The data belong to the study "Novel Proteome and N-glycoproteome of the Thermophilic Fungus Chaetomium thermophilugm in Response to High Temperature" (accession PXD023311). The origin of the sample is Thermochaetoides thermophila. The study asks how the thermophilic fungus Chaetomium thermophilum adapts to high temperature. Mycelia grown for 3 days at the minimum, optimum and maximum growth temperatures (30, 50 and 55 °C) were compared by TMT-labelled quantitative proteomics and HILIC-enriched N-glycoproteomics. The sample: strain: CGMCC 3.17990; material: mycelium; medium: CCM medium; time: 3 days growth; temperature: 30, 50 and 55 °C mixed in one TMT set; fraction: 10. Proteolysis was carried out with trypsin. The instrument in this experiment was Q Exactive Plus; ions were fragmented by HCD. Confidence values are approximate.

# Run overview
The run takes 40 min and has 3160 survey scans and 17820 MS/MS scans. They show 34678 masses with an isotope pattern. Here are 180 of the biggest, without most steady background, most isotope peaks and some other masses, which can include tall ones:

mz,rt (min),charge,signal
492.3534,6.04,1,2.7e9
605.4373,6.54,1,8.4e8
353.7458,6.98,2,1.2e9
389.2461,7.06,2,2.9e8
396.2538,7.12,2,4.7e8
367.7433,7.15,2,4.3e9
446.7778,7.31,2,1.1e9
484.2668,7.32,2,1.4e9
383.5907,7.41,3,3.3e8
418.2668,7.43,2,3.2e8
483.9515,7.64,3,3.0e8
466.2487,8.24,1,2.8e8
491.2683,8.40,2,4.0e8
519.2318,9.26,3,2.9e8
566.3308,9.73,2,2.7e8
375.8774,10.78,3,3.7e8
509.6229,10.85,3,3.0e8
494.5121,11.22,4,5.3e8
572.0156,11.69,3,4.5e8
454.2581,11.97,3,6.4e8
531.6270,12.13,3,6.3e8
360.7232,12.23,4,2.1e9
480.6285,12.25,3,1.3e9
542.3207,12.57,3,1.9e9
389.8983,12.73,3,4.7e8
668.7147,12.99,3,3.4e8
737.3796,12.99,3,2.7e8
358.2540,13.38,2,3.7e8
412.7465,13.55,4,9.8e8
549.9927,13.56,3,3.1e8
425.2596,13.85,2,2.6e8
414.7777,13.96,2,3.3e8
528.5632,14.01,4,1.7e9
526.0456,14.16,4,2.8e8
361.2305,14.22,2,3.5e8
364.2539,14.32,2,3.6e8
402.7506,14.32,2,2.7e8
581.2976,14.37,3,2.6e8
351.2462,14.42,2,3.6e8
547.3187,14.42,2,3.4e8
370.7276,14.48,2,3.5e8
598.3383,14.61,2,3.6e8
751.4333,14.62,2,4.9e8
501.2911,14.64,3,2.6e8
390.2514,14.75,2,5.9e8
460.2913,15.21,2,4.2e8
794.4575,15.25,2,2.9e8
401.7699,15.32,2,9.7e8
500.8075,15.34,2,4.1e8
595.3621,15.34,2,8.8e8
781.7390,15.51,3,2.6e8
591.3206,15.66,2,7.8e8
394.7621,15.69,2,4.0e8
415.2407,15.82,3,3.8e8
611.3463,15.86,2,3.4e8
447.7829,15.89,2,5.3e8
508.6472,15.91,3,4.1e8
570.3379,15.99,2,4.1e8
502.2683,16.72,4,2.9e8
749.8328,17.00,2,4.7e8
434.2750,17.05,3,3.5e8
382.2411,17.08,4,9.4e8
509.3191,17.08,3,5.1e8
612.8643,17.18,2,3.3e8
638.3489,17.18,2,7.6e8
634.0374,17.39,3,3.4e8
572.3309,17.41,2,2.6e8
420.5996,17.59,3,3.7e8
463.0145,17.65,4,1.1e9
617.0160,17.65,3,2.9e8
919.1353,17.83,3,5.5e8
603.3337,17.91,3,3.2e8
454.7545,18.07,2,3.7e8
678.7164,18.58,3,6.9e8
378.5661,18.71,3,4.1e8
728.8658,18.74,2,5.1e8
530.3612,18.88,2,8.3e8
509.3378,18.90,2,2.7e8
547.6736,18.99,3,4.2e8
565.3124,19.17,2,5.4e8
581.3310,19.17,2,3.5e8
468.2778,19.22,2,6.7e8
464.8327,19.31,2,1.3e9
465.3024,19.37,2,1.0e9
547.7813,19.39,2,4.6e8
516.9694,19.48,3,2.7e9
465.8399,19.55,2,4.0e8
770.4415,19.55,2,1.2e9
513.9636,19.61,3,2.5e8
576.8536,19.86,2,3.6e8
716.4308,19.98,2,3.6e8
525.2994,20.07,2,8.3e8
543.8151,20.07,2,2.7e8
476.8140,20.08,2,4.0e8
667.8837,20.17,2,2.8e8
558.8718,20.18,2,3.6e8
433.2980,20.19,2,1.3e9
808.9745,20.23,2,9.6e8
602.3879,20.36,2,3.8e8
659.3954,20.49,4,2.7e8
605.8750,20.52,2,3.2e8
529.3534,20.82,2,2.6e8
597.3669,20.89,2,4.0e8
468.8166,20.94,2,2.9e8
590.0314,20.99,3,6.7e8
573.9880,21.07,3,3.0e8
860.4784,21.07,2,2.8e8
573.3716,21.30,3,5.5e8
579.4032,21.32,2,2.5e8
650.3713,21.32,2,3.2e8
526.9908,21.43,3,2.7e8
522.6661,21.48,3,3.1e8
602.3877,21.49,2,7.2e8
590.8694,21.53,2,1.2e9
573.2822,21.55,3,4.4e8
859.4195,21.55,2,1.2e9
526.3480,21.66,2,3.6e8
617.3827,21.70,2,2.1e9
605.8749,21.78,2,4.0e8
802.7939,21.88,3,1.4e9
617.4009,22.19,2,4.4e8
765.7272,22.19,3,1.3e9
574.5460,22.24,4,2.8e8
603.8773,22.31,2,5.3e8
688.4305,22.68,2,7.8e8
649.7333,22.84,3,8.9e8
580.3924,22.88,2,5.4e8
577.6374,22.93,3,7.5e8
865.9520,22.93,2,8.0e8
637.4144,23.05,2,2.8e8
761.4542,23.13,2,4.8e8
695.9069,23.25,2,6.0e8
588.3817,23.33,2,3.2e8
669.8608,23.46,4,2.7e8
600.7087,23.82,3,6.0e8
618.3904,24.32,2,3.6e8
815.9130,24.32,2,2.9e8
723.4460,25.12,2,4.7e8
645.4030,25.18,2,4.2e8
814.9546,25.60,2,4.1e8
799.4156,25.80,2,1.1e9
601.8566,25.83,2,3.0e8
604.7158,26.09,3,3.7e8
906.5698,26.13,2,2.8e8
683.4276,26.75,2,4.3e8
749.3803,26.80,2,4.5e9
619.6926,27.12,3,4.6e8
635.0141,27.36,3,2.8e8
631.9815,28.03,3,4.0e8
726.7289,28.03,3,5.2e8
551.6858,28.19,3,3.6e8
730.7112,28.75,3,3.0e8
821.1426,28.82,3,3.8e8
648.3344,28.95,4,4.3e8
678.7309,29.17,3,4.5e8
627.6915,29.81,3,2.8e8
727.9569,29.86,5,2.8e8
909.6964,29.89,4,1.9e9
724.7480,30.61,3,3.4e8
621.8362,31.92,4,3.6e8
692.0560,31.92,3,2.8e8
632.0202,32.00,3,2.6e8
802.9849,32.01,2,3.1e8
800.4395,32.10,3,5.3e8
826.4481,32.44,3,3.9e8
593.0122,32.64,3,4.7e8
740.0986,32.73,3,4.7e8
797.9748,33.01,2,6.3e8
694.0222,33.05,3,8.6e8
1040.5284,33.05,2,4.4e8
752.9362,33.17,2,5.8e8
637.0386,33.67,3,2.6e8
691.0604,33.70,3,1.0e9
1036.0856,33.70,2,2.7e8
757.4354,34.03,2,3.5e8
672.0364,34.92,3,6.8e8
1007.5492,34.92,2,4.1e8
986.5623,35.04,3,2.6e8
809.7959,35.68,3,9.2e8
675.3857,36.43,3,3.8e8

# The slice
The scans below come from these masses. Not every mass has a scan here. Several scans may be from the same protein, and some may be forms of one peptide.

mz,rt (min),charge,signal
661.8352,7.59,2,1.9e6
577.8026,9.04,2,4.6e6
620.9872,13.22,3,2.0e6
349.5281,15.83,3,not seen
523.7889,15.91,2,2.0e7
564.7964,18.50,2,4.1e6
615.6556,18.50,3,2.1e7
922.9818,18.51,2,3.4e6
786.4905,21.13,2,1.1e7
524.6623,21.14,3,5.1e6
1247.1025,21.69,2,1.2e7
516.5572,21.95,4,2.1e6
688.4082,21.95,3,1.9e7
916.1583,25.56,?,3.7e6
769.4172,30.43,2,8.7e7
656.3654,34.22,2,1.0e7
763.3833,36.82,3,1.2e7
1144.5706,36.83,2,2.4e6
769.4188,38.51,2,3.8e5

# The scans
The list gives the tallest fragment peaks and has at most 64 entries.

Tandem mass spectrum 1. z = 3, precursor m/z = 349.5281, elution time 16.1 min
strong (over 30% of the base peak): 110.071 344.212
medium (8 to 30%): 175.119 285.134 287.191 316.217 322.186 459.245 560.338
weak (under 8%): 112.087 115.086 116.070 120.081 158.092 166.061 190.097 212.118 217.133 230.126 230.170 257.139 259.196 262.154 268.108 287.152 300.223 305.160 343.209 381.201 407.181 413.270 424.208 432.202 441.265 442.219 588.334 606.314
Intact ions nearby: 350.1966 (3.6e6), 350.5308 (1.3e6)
Peak annotations: 175.119: y1 +R | 322.186: y2 +F | 459.245: y3 +H | 230.126: y3^2+ | 606.314: y4 +F | 287.191: b1 +(tmt)-G | 344.212: b2 +G | 441.265: b3 +P | 588.334: b4 +F | 158.092: y1-NH3 | 305.160: y2-NH3 | 442.219: y3-NH3 | 259.196: a1 | 316.217: a2 | 413.270: a3 | 560.338: a4 | 257.139: int(FH-CO) | 285.134: int(FH) | 432.202: int(FHF) | 110.071: immonium H | 112.087: immonium R-NH3 | 120.081: immonium F | 230.170: whole tag
Leading candidate: (tmt)-GGPFHFR
Conf.: almost certain, 99%
Source protein: 60S ribosomal protein L16-like protein (CTHT_0068840, G0SH61, Chaetomium thermophilum)

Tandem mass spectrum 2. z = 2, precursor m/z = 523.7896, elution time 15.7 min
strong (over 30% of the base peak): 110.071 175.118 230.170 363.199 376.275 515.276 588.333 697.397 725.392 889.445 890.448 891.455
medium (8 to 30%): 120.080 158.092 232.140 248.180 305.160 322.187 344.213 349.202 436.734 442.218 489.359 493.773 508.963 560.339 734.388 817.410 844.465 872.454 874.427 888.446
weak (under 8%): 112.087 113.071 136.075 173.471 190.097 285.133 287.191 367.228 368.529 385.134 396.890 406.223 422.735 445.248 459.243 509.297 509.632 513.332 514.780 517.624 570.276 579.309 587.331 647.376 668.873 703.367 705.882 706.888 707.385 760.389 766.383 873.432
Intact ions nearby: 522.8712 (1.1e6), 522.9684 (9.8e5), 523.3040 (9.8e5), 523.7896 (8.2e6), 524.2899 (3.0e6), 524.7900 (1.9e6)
Same neutral mass as scan 1, at another charge and at about the same time. Shared peaks include scan 1's b1, b2, b4, y1, y2 and y3.
Peak annotations: 175.118: y1 +R | 322.187: y2 +F | 459.243: y3 +H | 703.367: y5 +PF | 760.389: y6 +G | 287.191: b1 +(tmt)-G | 344.213: b2 +G | 588.333: b4 +PF | 725.392: b5 +H | 363.199: b5^2+ | 872.454: b6 +F | 436.734: b6^2+ | 158.092: y1-NH3 | 305.160: y2-NH3 | 442.218: y3-NH3 | 707.385: b5-H2O | 560.339: a4 | 697.397: a5 | 844.465: a6 | 514.780: p-H2O^2+ | 515.276: p-NH3^2+ | 285.133: int(FH) | 110.071: immonium H | 112.087: immonium R-NH3 | 120.080: immonium F | 230.170: whole tag
Leading candidate: (tmt)-GGPFHFR
Conf.: almost certain, 98%
Source protein: 60S ribosomal protein L16-like protein (CTHT_0068840, G0SH61, Chaetomium thermophilum)

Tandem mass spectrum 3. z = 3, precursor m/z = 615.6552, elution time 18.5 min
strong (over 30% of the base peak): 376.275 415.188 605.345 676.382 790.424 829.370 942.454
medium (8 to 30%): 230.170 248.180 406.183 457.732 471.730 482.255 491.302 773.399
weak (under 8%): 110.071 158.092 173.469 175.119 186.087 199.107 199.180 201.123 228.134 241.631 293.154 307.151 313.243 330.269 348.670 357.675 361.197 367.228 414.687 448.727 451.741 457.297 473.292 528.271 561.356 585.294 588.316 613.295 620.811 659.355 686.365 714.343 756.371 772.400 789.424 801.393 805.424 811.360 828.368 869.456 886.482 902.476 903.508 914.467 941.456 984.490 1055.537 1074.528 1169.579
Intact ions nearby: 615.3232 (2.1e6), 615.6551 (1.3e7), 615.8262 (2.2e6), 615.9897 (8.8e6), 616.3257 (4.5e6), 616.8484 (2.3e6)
Peak annotations: 376.275: y1 +K(tmt) | 491.302: y2 +D | 605.345: y3 +N | 676.382: y4 +A | 790.424: y5 +N | 903.508: y6 +I | 367.228: b1 +(tmt)-H | 482.255: b2 +D | 241.631: b2^2+ | 613.295: b3 +M | 307.151: b3^2+ | 714.343: b4 +T | 357.675: b4^2+ | 829.370: b5 +D | 415.188: b5^2+ | 942.454: b6 +I | 471.730: b6^2+ | 1055.537: b7 +I | 528.271: b7^2+ | 1169.579: b8 +N | 585.294: b8^2+ | 620.811: b9^2+ +A | 473.292: y2-H2O | 588.316: y3-NH3 | 659.355: y4-NH3 | 773.399: y5-NH3 | 886.482: y6-NH3 | 348.670: b4-H2O^2+ | 811.360: b5-H2O | 406.183: b5-H2O^2+ | 158.092: int(NA-CO) | 186.087: int(NA) | 228.134: int(IN) | 110.071: immonium H | 230.170: whole tag
Leading candidate: (tmt)-HDMTDIINANDK(tmt)
Conf.: almost certain, 99%
Source protein: Carboxylic ester hydrolase (CTHT_0031800, G0S4V4, Chaetomium thermophilum)

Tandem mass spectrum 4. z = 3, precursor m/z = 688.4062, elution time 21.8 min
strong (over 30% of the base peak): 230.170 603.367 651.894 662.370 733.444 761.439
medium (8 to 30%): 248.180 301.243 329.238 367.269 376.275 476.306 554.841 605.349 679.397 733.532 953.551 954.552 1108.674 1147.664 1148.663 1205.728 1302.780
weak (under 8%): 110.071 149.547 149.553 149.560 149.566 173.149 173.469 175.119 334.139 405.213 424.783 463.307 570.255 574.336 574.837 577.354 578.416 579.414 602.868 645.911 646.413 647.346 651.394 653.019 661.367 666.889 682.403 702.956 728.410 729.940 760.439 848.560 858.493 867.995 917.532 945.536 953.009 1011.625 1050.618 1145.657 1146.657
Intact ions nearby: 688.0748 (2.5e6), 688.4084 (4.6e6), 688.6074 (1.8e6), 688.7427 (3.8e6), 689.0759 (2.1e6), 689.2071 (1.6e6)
Peak annotations: 376.275: y1 +K(tmt) | 733.532: y2 +K(tmt) | 367.269: y2^2+ | 848.560: y3 +D | 424.783: y3^2+ | 1011.625: y4 +Y | 1108.674: y5 +P | 554.841: y5^2+ | 1205.728: y6 +P | 603.367: y6^2+ | 1302.780: y7 +P | 651.894: y7^2+ | 729.940: y9^2+ +GV | 867.995: y11^2+ +FE | 329.238: b1 +(tmt)-V | 476.306: b2 +F | 605.349: b3 +E | 662.370: b4 +G | 761.439: b5 +V | 858.493: b6 +P | 301.243: a1 | 577.354: a3 | 733.444: a5 | 682.403: p-H2O^3+ | 334.139: int(FEG) | 570.255: int(PPPYD) | 230.170: whole tag
Leading candidate: (tmt)-VFEGVPPPYDK(tmt)K(tmt)
Conf.: almost certain, 99%
Source protein: 60S ribosomal protein L16-like protein (CTHT_0068840, G0SH61, Chaetomium thermophilum)

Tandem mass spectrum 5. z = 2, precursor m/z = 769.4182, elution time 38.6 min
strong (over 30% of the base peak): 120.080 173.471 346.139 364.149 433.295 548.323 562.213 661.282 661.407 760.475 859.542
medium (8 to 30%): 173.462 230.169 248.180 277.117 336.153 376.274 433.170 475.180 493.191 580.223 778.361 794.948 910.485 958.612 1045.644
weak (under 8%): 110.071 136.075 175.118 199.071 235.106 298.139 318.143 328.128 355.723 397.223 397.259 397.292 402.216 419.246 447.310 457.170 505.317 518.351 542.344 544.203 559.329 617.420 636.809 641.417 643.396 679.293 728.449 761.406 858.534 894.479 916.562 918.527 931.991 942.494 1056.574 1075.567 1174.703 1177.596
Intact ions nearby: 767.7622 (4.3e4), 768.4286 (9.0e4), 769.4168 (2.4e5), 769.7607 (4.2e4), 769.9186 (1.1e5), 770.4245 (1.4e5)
Peak annotations: 376.274: y1 +K(tmt) | 433.295: y2 +G | 548.323: y3 +D | 661.407: y4 +I | 760.475: y5 +V | 859.542: y6 +V | 958.612: y7 +V | 1045.644: y8 +S | 364.149: b3 +(ac)-SSF | 493.191: b4 +E | 580.223: b5 +S | 679.293: b6 +V | 778.361: b7 +V | 643.396: y4-H2O | 199.071: b2-H2O | 346.139: b3-H2O | 475.180: b4-H2O | 562.213: b5-H2O | 661.282: b6-H2O | 336.153: a3 | 235.106: int(SF) | 277.117: int(FE) | 120.080: immonium F | 230.169: whole tag
Leading candidate: (ac)-SSFESVVVIDGK(tmt)
Conf.: almost certain, 99%
Source protein: 60S ribosomal protein L16-like protein (CTHT_0068840, G0SH61, Chaetomium thermophilum)

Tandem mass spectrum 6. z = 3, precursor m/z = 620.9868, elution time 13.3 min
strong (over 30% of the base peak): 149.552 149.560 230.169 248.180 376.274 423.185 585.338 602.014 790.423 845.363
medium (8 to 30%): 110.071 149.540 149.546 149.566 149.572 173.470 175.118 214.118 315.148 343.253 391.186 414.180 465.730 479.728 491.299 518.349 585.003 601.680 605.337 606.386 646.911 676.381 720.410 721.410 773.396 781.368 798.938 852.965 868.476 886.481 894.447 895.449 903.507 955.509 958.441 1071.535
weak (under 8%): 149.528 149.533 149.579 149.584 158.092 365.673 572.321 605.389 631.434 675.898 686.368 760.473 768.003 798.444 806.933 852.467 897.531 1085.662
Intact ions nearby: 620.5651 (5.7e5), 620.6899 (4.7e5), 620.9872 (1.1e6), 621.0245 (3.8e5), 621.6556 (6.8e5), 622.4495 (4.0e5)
Against scan 3, this peptide measures about 15.99 Da heavier. Shared peaks include scan 3's y1, y2, y4, y5 and y6. Shifted by that mass, divided by the ion's charge: that scan's b3^2+ to 315.148, b4^2+ to 365.673, b5 to 845.363, b5^2+ to 423.185, b6 to 958.441.
Peak annotations: 376.274: y1 +K(tmt) | 491.299: y2 +D | 676.381: y4 +AN | 790.423: y5 +N | 903.507: y6 +I | 315.148: b3^2+ +(tmt)-HDM(ox) | 365.673: b4^2+ +T | 845.363: b5 +D | 423.185: b5^2+ | 958.441: b6 +I | 479.728: b6^2+ | 1071.535: b7 +I | 773.396: y5-NH3 | 886.481: y6-NH3 | 781.368: b5-CH4SO | 414.180: b5-H2O^2+ | 894.447: b6-CH4SO | 110.071: immonium H | 230.169: whole tag | 895.449: b6-CH4SO iso1
Leading candidate: (tmt)-HDM(ox)TDIINANDK(tmt)
Conf.: almost certain, 99%
Source protein: Carboxylic ester hydrolase (CTHT_0031800, G0S4V4, Chaetomium thermophilum)
Probably co-isolated: (tmt)-LHEIAAK(tmt)/2 at m/z 620.39, with 518.349: y3 | 631.434: y4 | 760.473: y5 | 897.531: y6

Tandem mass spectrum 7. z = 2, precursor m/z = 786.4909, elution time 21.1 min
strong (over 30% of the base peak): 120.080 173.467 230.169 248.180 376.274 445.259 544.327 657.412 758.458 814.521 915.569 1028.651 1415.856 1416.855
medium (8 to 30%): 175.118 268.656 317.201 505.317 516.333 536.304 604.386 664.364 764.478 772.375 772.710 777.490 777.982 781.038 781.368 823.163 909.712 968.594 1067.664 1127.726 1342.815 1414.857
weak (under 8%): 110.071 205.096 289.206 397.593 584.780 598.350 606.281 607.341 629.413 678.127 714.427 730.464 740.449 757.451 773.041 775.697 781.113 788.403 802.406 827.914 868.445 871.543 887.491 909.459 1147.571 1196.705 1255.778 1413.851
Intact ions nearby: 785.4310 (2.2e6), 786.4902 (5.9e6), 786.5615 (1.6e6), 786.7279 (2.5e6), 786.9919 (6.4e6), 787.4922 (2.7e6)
Peak annotations: 376.274: y1 +K(tmt) | 505.317: y2 +E | 604.386: y3 +V | 814.521: y5 +PI | 915.569: y6 +T | 1028.651: y7 +I | 1127.726: y8 +V | 1255.778: y9 +Q | 317.201: b1 +(tmt)-S | 445.259: b2 +Q | 544.327: b3 +V | 657.412: b4 +I | 758.458: b5 +T | 968.594: b7 +PI | 1067.664: b8 +V | 1196.705: b9 +E | 740.449: b5-H2O | 289.206: a1 | 516.333: a3 | 629.413: a4 | 730.464: a5 | 777.490: p-H2O^2+ | 777.982: p-NH3^2+ | 230.169: whole tag
Leading candidate: (tmt)-SQVITPIVEK(tmt)
Conf.: almost certain, 99%
Source protein: TOG domain-containing protein (CTHT_0020330, G0S3A7, Chaetomium thermophilum)

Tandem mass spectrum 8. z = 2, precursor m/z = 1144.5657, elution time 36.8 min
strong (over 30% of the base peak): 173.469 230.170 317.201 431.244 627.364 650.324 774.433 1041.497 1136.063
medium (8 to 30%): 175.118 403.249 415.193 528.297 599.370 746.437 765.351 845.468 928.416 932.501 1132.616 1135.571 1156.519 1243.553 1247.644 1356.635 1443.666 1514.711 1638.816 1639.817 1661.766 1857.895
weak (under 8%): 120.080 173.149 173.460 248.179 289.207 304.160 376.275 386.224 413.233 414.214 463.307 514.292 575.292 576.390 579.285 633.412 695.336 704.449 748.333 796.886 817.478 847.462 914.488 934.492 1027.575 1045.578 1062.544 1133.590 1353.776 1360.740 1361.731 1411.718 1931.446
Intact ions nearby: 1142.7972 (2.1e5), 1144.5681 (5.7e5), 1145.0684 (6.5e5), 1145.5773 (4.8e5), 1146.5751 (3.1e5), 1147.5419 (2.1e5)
Peak annotations: 175.118: y1 +R | 304.160: y2 +E | 579.285: y4 +FQ | 650.324: y5 +A | 765.351: y6 +D | 928.416: y7 +Y | 1041.497: y8 +L | 1156.519: y9 +D | 1243.553: y10 +S | 1356.635: y11 +L | 1443.666: y12 +S | 1514.711: y13 +A | 1661.766: y14 +F | 1857.895: y16 +PV | 317.201: b1 +(tmt)-S | 431.244: b2 +N | 528.297: b3 +P | 627.364: b4 +V | 774.433: b5 +F | 845.468: b6 +A | 932.501: b7 +S | 1045.578: b8 +L | 1132.616: b9 +S | 1247.644: b10 +D | 1638.816: b13 +LYD | 415.193: y3-NH3 | 413.233: b2-H2O | 414.214: b2-NH3 | 914.488: b7-H2O | 1027.575: b8-H2O | 289.207: a1 | 403.249: a2 | 599.370: a4 | 746.437: a5 | 817.478: a6 | 1135.571: p-H2O^2+ | 1136.063: p-NH3^2+ | 120.080: immonium F | 230.170: whole tag | 1639.817: b13 iso1
Leading candidate: (tmt)-SNPVFASLSDLYDAFQER
Conf.: almost certain, 99%
Source protein: Translocase of outer membrane 40 kDa subunit (CTHT_0028620, G0S7S2, Chaetomium thermophilum)

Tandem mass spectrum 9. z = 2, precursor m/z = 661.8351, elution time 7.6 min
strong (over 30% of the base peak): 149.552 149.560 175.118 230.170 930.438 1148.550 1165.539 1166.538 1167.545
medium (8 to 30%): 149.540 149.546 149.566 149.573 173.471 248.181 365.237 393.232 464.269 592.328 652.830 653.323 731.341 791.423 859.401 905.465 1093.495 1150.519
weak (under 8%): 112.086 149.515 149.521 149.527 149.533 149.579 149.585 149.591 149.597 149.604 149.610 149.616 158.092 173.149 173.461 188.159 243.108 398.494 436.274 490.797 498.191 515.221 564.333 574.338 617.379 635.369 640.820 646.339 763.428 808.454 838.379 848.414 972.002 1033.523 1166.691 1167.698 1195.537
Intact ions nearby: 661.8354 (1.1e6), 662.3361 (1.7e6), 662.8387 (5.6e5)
Peak annotations: 175.118: y1 +R | 731.341: y6 | 859.401: y7 +Q | 930.438: y8 +A | 393.232: b1 +(tmt)-Y | 464.269: b2 +A | 592.328: b3 +Q | 791.423: b5 +AQ | 905.465: b6 +N | 1033.523: b7 +Q | 1148.550: b8 +D | 158.092: y1-NH3 | 515.221: y4-NH3 | 646.339: b4-NH3 | 365.237: a1 | 436.274: a2 | 564.333: a3 | 763.428: a5 | 652.830: p-H2O^2+ | 653.323: p-NH3^2+ | 112.086: immonium R-NH3 | 230.170: whole tag
Leading candidate: (tmt)-YAQAQNQDR
Conf.: almost certain, 99%
Source protein: Exocyst complex component EXO84 (CTHT_0034630, G0S6E5, Chaetomium thermophilum)

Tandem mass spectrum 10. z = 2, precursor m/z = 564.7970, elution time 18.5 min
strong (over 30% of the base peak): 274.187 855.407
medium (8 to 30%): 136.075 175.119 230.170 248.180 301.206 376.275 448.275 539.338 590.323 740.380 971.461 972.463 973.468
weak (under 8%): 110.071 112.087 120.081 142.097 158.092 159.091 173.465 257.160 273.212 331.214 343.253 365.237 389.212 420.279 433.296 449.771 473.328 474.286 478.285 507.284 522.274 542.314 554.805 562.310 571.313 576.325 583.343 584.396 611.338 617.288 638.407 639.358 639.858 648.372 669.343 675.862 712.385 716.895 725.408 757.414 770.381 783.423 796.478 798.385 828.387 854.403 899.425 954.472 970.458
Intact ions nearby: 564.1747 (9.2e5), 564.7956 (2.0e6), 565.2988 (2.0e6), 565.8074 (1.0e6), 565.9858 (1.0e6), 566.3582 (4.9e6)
Peak annotations: 175.119: y1 +R | 274.187: y2 +V | 389.212: y3 +D | 828.387: y6 +FYE | 301.206: b1 +(tmt)-A | 448.275: b2 +F | 611.338: b3 +Y | 740.380: b4 +E | 855.407: b5 +D | 954.472: b6 +V | 158.092: y1-NH3 | 257.160: y2-NH3 | 273.212: a1 | 420.279: a2 | 583.343: a3 | 712.385: a4 | 112.087: immonium R-NH3 | 120.081: immonium F | 136.075: immonium Y | 230.170: whole tag
Leading candidate: (tmt)-AFYEDVR
Conf.: almost certain, 98%
Source protein: ubiquitinyl hydrolase 1 (CTHT_0016620, G0S2B2, Chaetomium thermophilum)

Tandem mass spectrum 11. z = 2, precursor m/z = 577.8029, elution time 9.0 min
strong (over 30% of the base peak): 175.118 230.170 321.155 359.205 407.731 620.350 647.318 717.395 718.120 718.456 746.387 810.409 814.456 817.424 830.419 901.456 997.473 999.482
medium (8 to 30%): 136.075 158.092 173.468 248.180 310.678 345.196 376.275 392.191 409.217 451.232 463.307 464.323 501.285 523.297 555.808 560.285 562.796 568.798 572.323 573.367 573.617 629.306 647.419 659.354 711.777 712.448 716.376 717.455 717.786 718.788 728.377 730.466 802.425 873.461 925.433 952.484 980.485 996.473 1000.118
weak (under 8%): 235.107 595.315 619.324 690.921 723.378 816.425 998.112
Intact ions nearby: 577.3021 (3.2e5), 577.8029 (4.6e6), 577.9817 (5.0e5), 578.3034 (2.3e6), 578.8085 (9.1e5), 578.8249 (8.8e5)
Peak annotations: 175.118: y1 +R | 409.217: y3 +AY | 595.315: y5 +SV | 723.378: y6 +Q | 810.409: y7 +S | 345.196: b1 +(tmt)-D | 560.285: b3 +SQ | 647.318: b4 +S | 746.387: b5 +V | 817.424: b6 +A | 980.485: b7 +Y | 158.092: y1-NH3 | 321.155: y2-NH3 | 392.191: y3-NH3 | 629.306: b4-H2O | 728.377: b5-H2O | 619.324: a4 | 568.798: p-H2O^2+ | 136.075: immonium Y | 230.170: whole tag
Leading candidate: (tmt)-DSQSVAYR
Conf.: almost certain, 99%
Source protein: ubiquitinyl hydrolase 1 (CTHT_0016620, G0S2B2, Chaetomium thermophilum)

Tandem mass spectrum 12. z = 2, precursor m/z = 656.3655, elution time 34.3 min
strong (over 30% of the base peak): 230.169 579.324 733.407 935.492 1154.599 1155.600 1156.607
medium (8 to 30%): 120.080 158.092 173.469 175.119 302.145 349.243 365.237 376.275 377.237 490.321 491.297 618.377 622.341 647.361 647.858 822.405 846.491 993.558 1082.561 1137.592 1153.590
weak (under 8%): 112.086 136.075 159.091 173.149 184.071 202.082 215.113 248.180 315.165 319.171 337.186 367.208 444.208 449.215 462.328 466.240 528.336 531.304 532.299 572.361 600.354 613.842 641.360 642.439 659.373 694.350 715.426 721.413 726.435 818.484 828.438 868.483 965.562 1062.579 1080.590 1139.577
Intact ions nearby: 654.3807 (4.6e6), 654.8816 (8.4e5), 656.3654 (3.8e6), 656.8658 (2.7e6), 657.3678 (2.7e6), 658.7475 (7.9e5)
Peak annotations: 175.119: y1 +R | 319.171: y3 +SG | 466.240: y4 +F | 579.324: y5 +L | 694.350: y6 +D | 822.405: y7 +Q | 935.492: y8 +L | 377.237: b1 +(tmt)-F | 490.321: b2 +L | 618.377: b3 +Q | 733.407: b4 +D | 846.491: b5 +L | 993.558: b6 +F | 1080.590: b7 +S | 158.092: y1-NH3 | 215.113: y2-NH3 | 302.145: y3-NH3 | 449.215: y4-NH3 | 1062.579: b7-H2O | 349.243: a1 | 462.328: a2 | 965.562: a6 | 647.361: p-H2O^2+ | 112.086: immonium R-NH3 | 120.080: immonium F | 230.169: whole tag | 647.858: p-H2O^2+ iso1
Leading candidate: (tmt)-FLQDLFSGR
Conf.: almost certain, 99%
Source protein: ubiquitinyl hydrolase 1 (CTHT_0016620, G0S2B2, Chaetomium thermophilum)

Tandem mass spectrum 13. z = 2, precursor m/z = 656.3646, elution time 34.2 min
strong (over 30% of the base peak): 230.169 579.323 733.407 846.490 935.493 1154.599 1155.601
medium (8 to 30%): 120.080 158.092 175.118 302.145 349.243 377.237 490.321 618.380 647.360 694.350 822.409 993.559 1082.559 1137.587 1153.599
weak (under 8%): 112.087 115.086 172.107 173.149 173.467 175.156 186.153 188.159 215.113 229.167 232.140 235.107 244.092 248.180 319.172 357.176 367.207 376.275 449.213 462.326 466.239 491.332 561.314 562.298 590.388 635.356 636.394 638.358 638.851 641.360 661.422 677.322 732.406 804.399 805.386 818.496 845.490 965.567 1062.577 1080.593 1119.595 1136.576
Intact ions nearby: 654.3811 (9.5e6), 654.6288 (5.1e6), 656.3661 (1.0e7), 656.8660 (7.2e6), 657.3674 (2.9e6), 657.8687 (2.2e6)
The same precursor as scan 12 and at about the same time. Recurring here: scan 12's b7, y1, y3, y4, y5, y6, y7 and y8.
Peak annotations: 175.118: y1 +R | 232.140: y2 +G | 319.172: y3 +S | 466.239: y4 +F | 579.323: y5 +L | 694.350: y6 +D | 822.409: y7 +Q | 935.493: y8 +L | 377.237: b1 +(tmt)-F | 490.321: b2 +L | 618.380: b3 +Q | 733.407: b4 +D | 846.490: b5 +L | 993.559: b6 +F | 1080.593: b7 +S | 158.092: y1-NH3 | 215.113: y2-NH3 | 302.145: y3-NH3 | 449.213: y4-NH3 | 561.314: y5-H2O | 562.298: y5-NH3 | 677.322: y6-NH3 | 804.399: y7-H2O | 805.386: y7-NH3 | 1062.577: b7-H2O | 1119.595: b8-H2O | 349.243: a1 | 462.326: a2 | 590.388: a3 | 818.496: a5 | 965.567: a6 | 647.360: p-H2O^2+ | 235.107: int(FS) | 244.092: int(QD) | 357.176: int(LQD) | 112.087: immonium R-NH3 | 120.080: immonium F | 230.169: whole tag
Leading candidate: (tmt)-FLQDLFSGR
Conf.: almost certain, 99%
Source protein: ubiquitinyl hydrolase 1 (CTHT_0016620, G0S2B2, Chaetomium thermophilum)

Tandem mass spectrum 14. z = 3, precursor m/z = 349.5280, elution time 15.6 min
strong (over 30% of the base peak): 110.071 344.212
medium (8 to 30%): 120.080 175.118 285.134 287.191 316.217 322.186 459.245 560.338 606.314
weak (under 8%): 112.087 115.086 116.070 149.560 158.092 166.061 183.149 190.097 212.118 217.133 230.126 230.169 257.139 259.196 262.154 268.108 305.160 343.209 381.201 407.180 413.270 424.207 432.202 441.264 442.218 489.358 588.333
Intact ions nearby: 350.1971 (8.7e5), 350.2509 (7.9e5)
The same precursor as scan 1. The peaks in common include that scan's b2, b3, b4, y1, y2, y3, y3^2+ and y4.
Peak annotations: 175.118: y1 +R | 322.186: y2 +F | 459.245: y3 +H | 230.126: y3^2+ | 606.314: y4 +F | 287.191: b1 +(tmt)-G | 344.212: b2 +G | 441.264: b3 +P | 588.333: b4 +F | 158.092: y1-NH3 | 305.160: y2-NH3 | 442.218: y3-NH3 | 259.196: a1 | 316.217: a2 | 413.270: a3 | 560.338: a4 | 257.139: int(FH-CO) | 285.134: int(FH) | 432.202: int(FHF) | 110.071: immonium H | 112.087: immonium R-NH3 | 120.080: immonium F | 230.169: whole tag
Leading candidate: (tmt)-GGPFHFR
Conf.: almost certain, 99%
Source protein: 60S ribosomal protein L16-like protein (CTHT_0068840, G0SH61, Chaetomium thermophilum)

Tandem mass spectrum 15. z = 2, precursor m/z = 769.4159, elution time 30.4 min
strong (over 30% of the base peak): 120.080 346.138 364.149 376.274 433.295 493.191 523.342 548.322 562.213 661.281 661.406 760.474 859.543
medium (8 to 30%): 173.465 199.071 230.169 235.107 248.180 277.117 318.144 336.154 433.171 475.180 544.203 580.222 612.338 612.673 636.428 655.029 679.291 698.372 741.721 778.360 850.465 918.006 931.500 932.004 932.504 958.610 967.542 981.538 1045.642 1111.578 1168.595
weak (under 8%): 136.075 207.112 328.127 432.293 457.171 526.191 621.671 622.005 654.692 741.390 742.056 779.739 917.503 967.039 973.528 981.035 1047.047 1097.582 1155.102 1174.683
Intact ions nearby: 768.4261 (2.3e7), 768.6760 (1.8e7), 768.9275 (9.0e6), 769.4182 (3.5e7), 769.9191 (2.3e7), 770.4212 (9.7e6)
The same precursor as scan 5, but 8 min earlier. Recurring here: scan 5's y1, y2, y3, y4, y5, y6, y7 and y8.
Peak annotations: 376.274: y1 +K(tmt) | 433.295: y2 +G | 548.322: y3 +D | 661.406: y4 +I | 760.474: y5 +V | 859.543: y6 +V | 958.610: y7 +V | 1045.642: y8 +S | 1174.683: y9 +E | 364.149: b3 +(ac)-SSF | 493.191: b4 +E | 580.222: b5 +S | 679.291: b6 +V | 778.360: b7 +V | 199.071: b2-H2O | 346.138: b3-H2O | 475.180: b4-H2O | 562.213: b5-H2O | 661.281: b6-H2O | 336.154: a3 | 207.112: int(SF-CO) | 235.107: int(SF) | 277.117: int(FE) | 120.080: immonium F | 230.169: whole tag
Leading candidate: (ac)-SSFESVVVIDGK(tmt)
Conf.: almost certain, 99%
Source protein: 60S ribosomal protein L16-like protein (CTHT_0068840, G0SH61, Chaetomium thermophilum)

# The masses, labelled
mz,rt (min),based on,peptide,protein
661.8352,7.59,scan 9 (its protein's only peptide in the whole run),(tmt)-YAQAQNQDR,Exocyst complex component EXO84 (G0S6E5) (rests on one peptide)
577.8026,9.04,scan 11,(tmt)-DSQSVAYR,ubiquitinyl hydrolase 1 (G0S2B2)
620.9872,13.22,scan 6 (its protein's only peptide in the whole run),(tmt)-HDM(ox)TDIINANDK(tmt),Carboxylic ester hydrolase (G0S4V4) (rests on one peptide)
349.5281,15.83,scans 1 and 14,(tmt)-GGPFHFR,60S ribosomal protein L16-like protein (G0SH61)
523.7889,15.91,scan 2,(tmt)-GGPFHFR,60S ribosomal protein L16-like protein (G0SH61)
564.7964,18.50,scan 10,(tmt)-AFYEDVR,ubiquitinyl hydrolase 1 (G0S2B2)
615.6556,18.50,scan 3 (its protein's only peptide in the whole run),(tmt)-HDMTDIINANDK(tmt),Carboxylic ester hydrolase (G0S4V4) (rests on one peptide)
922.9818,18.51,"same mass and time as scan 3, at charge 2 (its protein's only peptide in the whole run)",(tmt)-HDMTDIINANDK(tmt),Carboxylic ester hydrolase (G0S4V4) (rests on one peptide)
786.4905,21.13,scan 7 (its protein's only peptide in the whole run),(tmt)-SQVITPIVEK(tmt),TOG domain-containing protein (G0S3A7) (rests on one peptide)
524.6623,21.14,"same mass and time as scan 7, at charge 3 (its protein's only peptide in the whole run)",(tmt)-SQVITPIVEK(tmt),TOG domain-containing protein (G0S3A7) (rests on one peptide)
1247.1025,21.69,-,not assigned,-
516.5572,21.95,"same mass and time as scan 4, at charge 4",(tmt)-VFEGVPPPYDK(tmt)K(tmt),60S ribosomal protein L16-like protein (G0SH61)
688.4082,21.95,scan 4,(tmt)-VFEGVPPPYDK(tmt)K(tmt),60S ribosomal protein L16-like protein (G0SH61)
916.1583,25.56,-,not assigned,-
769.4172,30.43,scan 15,(ac)-SSFESVVVIDGK(tmt),60S ribosomal protein L16-like protein (G0SH61)
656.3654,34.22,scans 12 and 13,(tmt)-FLQDLFSGR,ubiquitinyl hydrolase 1 (G0S2B2)
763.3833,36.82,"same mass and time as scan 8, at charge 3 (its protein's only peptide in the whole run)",(tmt)-SNPVFASLSDLYDAFQER,Translocase of outer membrane 40 kDa subunit (G0S7S2) (rests on one peptide)
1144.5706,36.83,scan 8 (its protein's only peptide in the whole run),(tmt)-SNPVFASLSDLYDAFQER,Translocase of outer membrane 40 kDa subunit (G0S7S2) (rests on one peptide)
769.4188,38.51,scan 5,(ac)-SSFESVVVIDGK(tmt),60S ribosomal protein L16-like protein (G0SH61)

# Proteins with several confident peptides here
- Scans 1, 2, 4, 5, 14 and 15: 3 peptides of 60S ribosomal protein L16-like protein (CTHT_0068840, G0SH61, Chaetomium thermophilum). These scans cover residues 2-13, 70-76 and 106-117 of its 204 residues.
- Scans 10, 11, 12 and 13: 3 peptides of ubiquitinyl hydrolase 1 (CTHT_0016620, G0S2B2, Chaetomium thermophilum). These scans cover residues 51-59, 309-315 and 1151-1158 of its 1291 residues.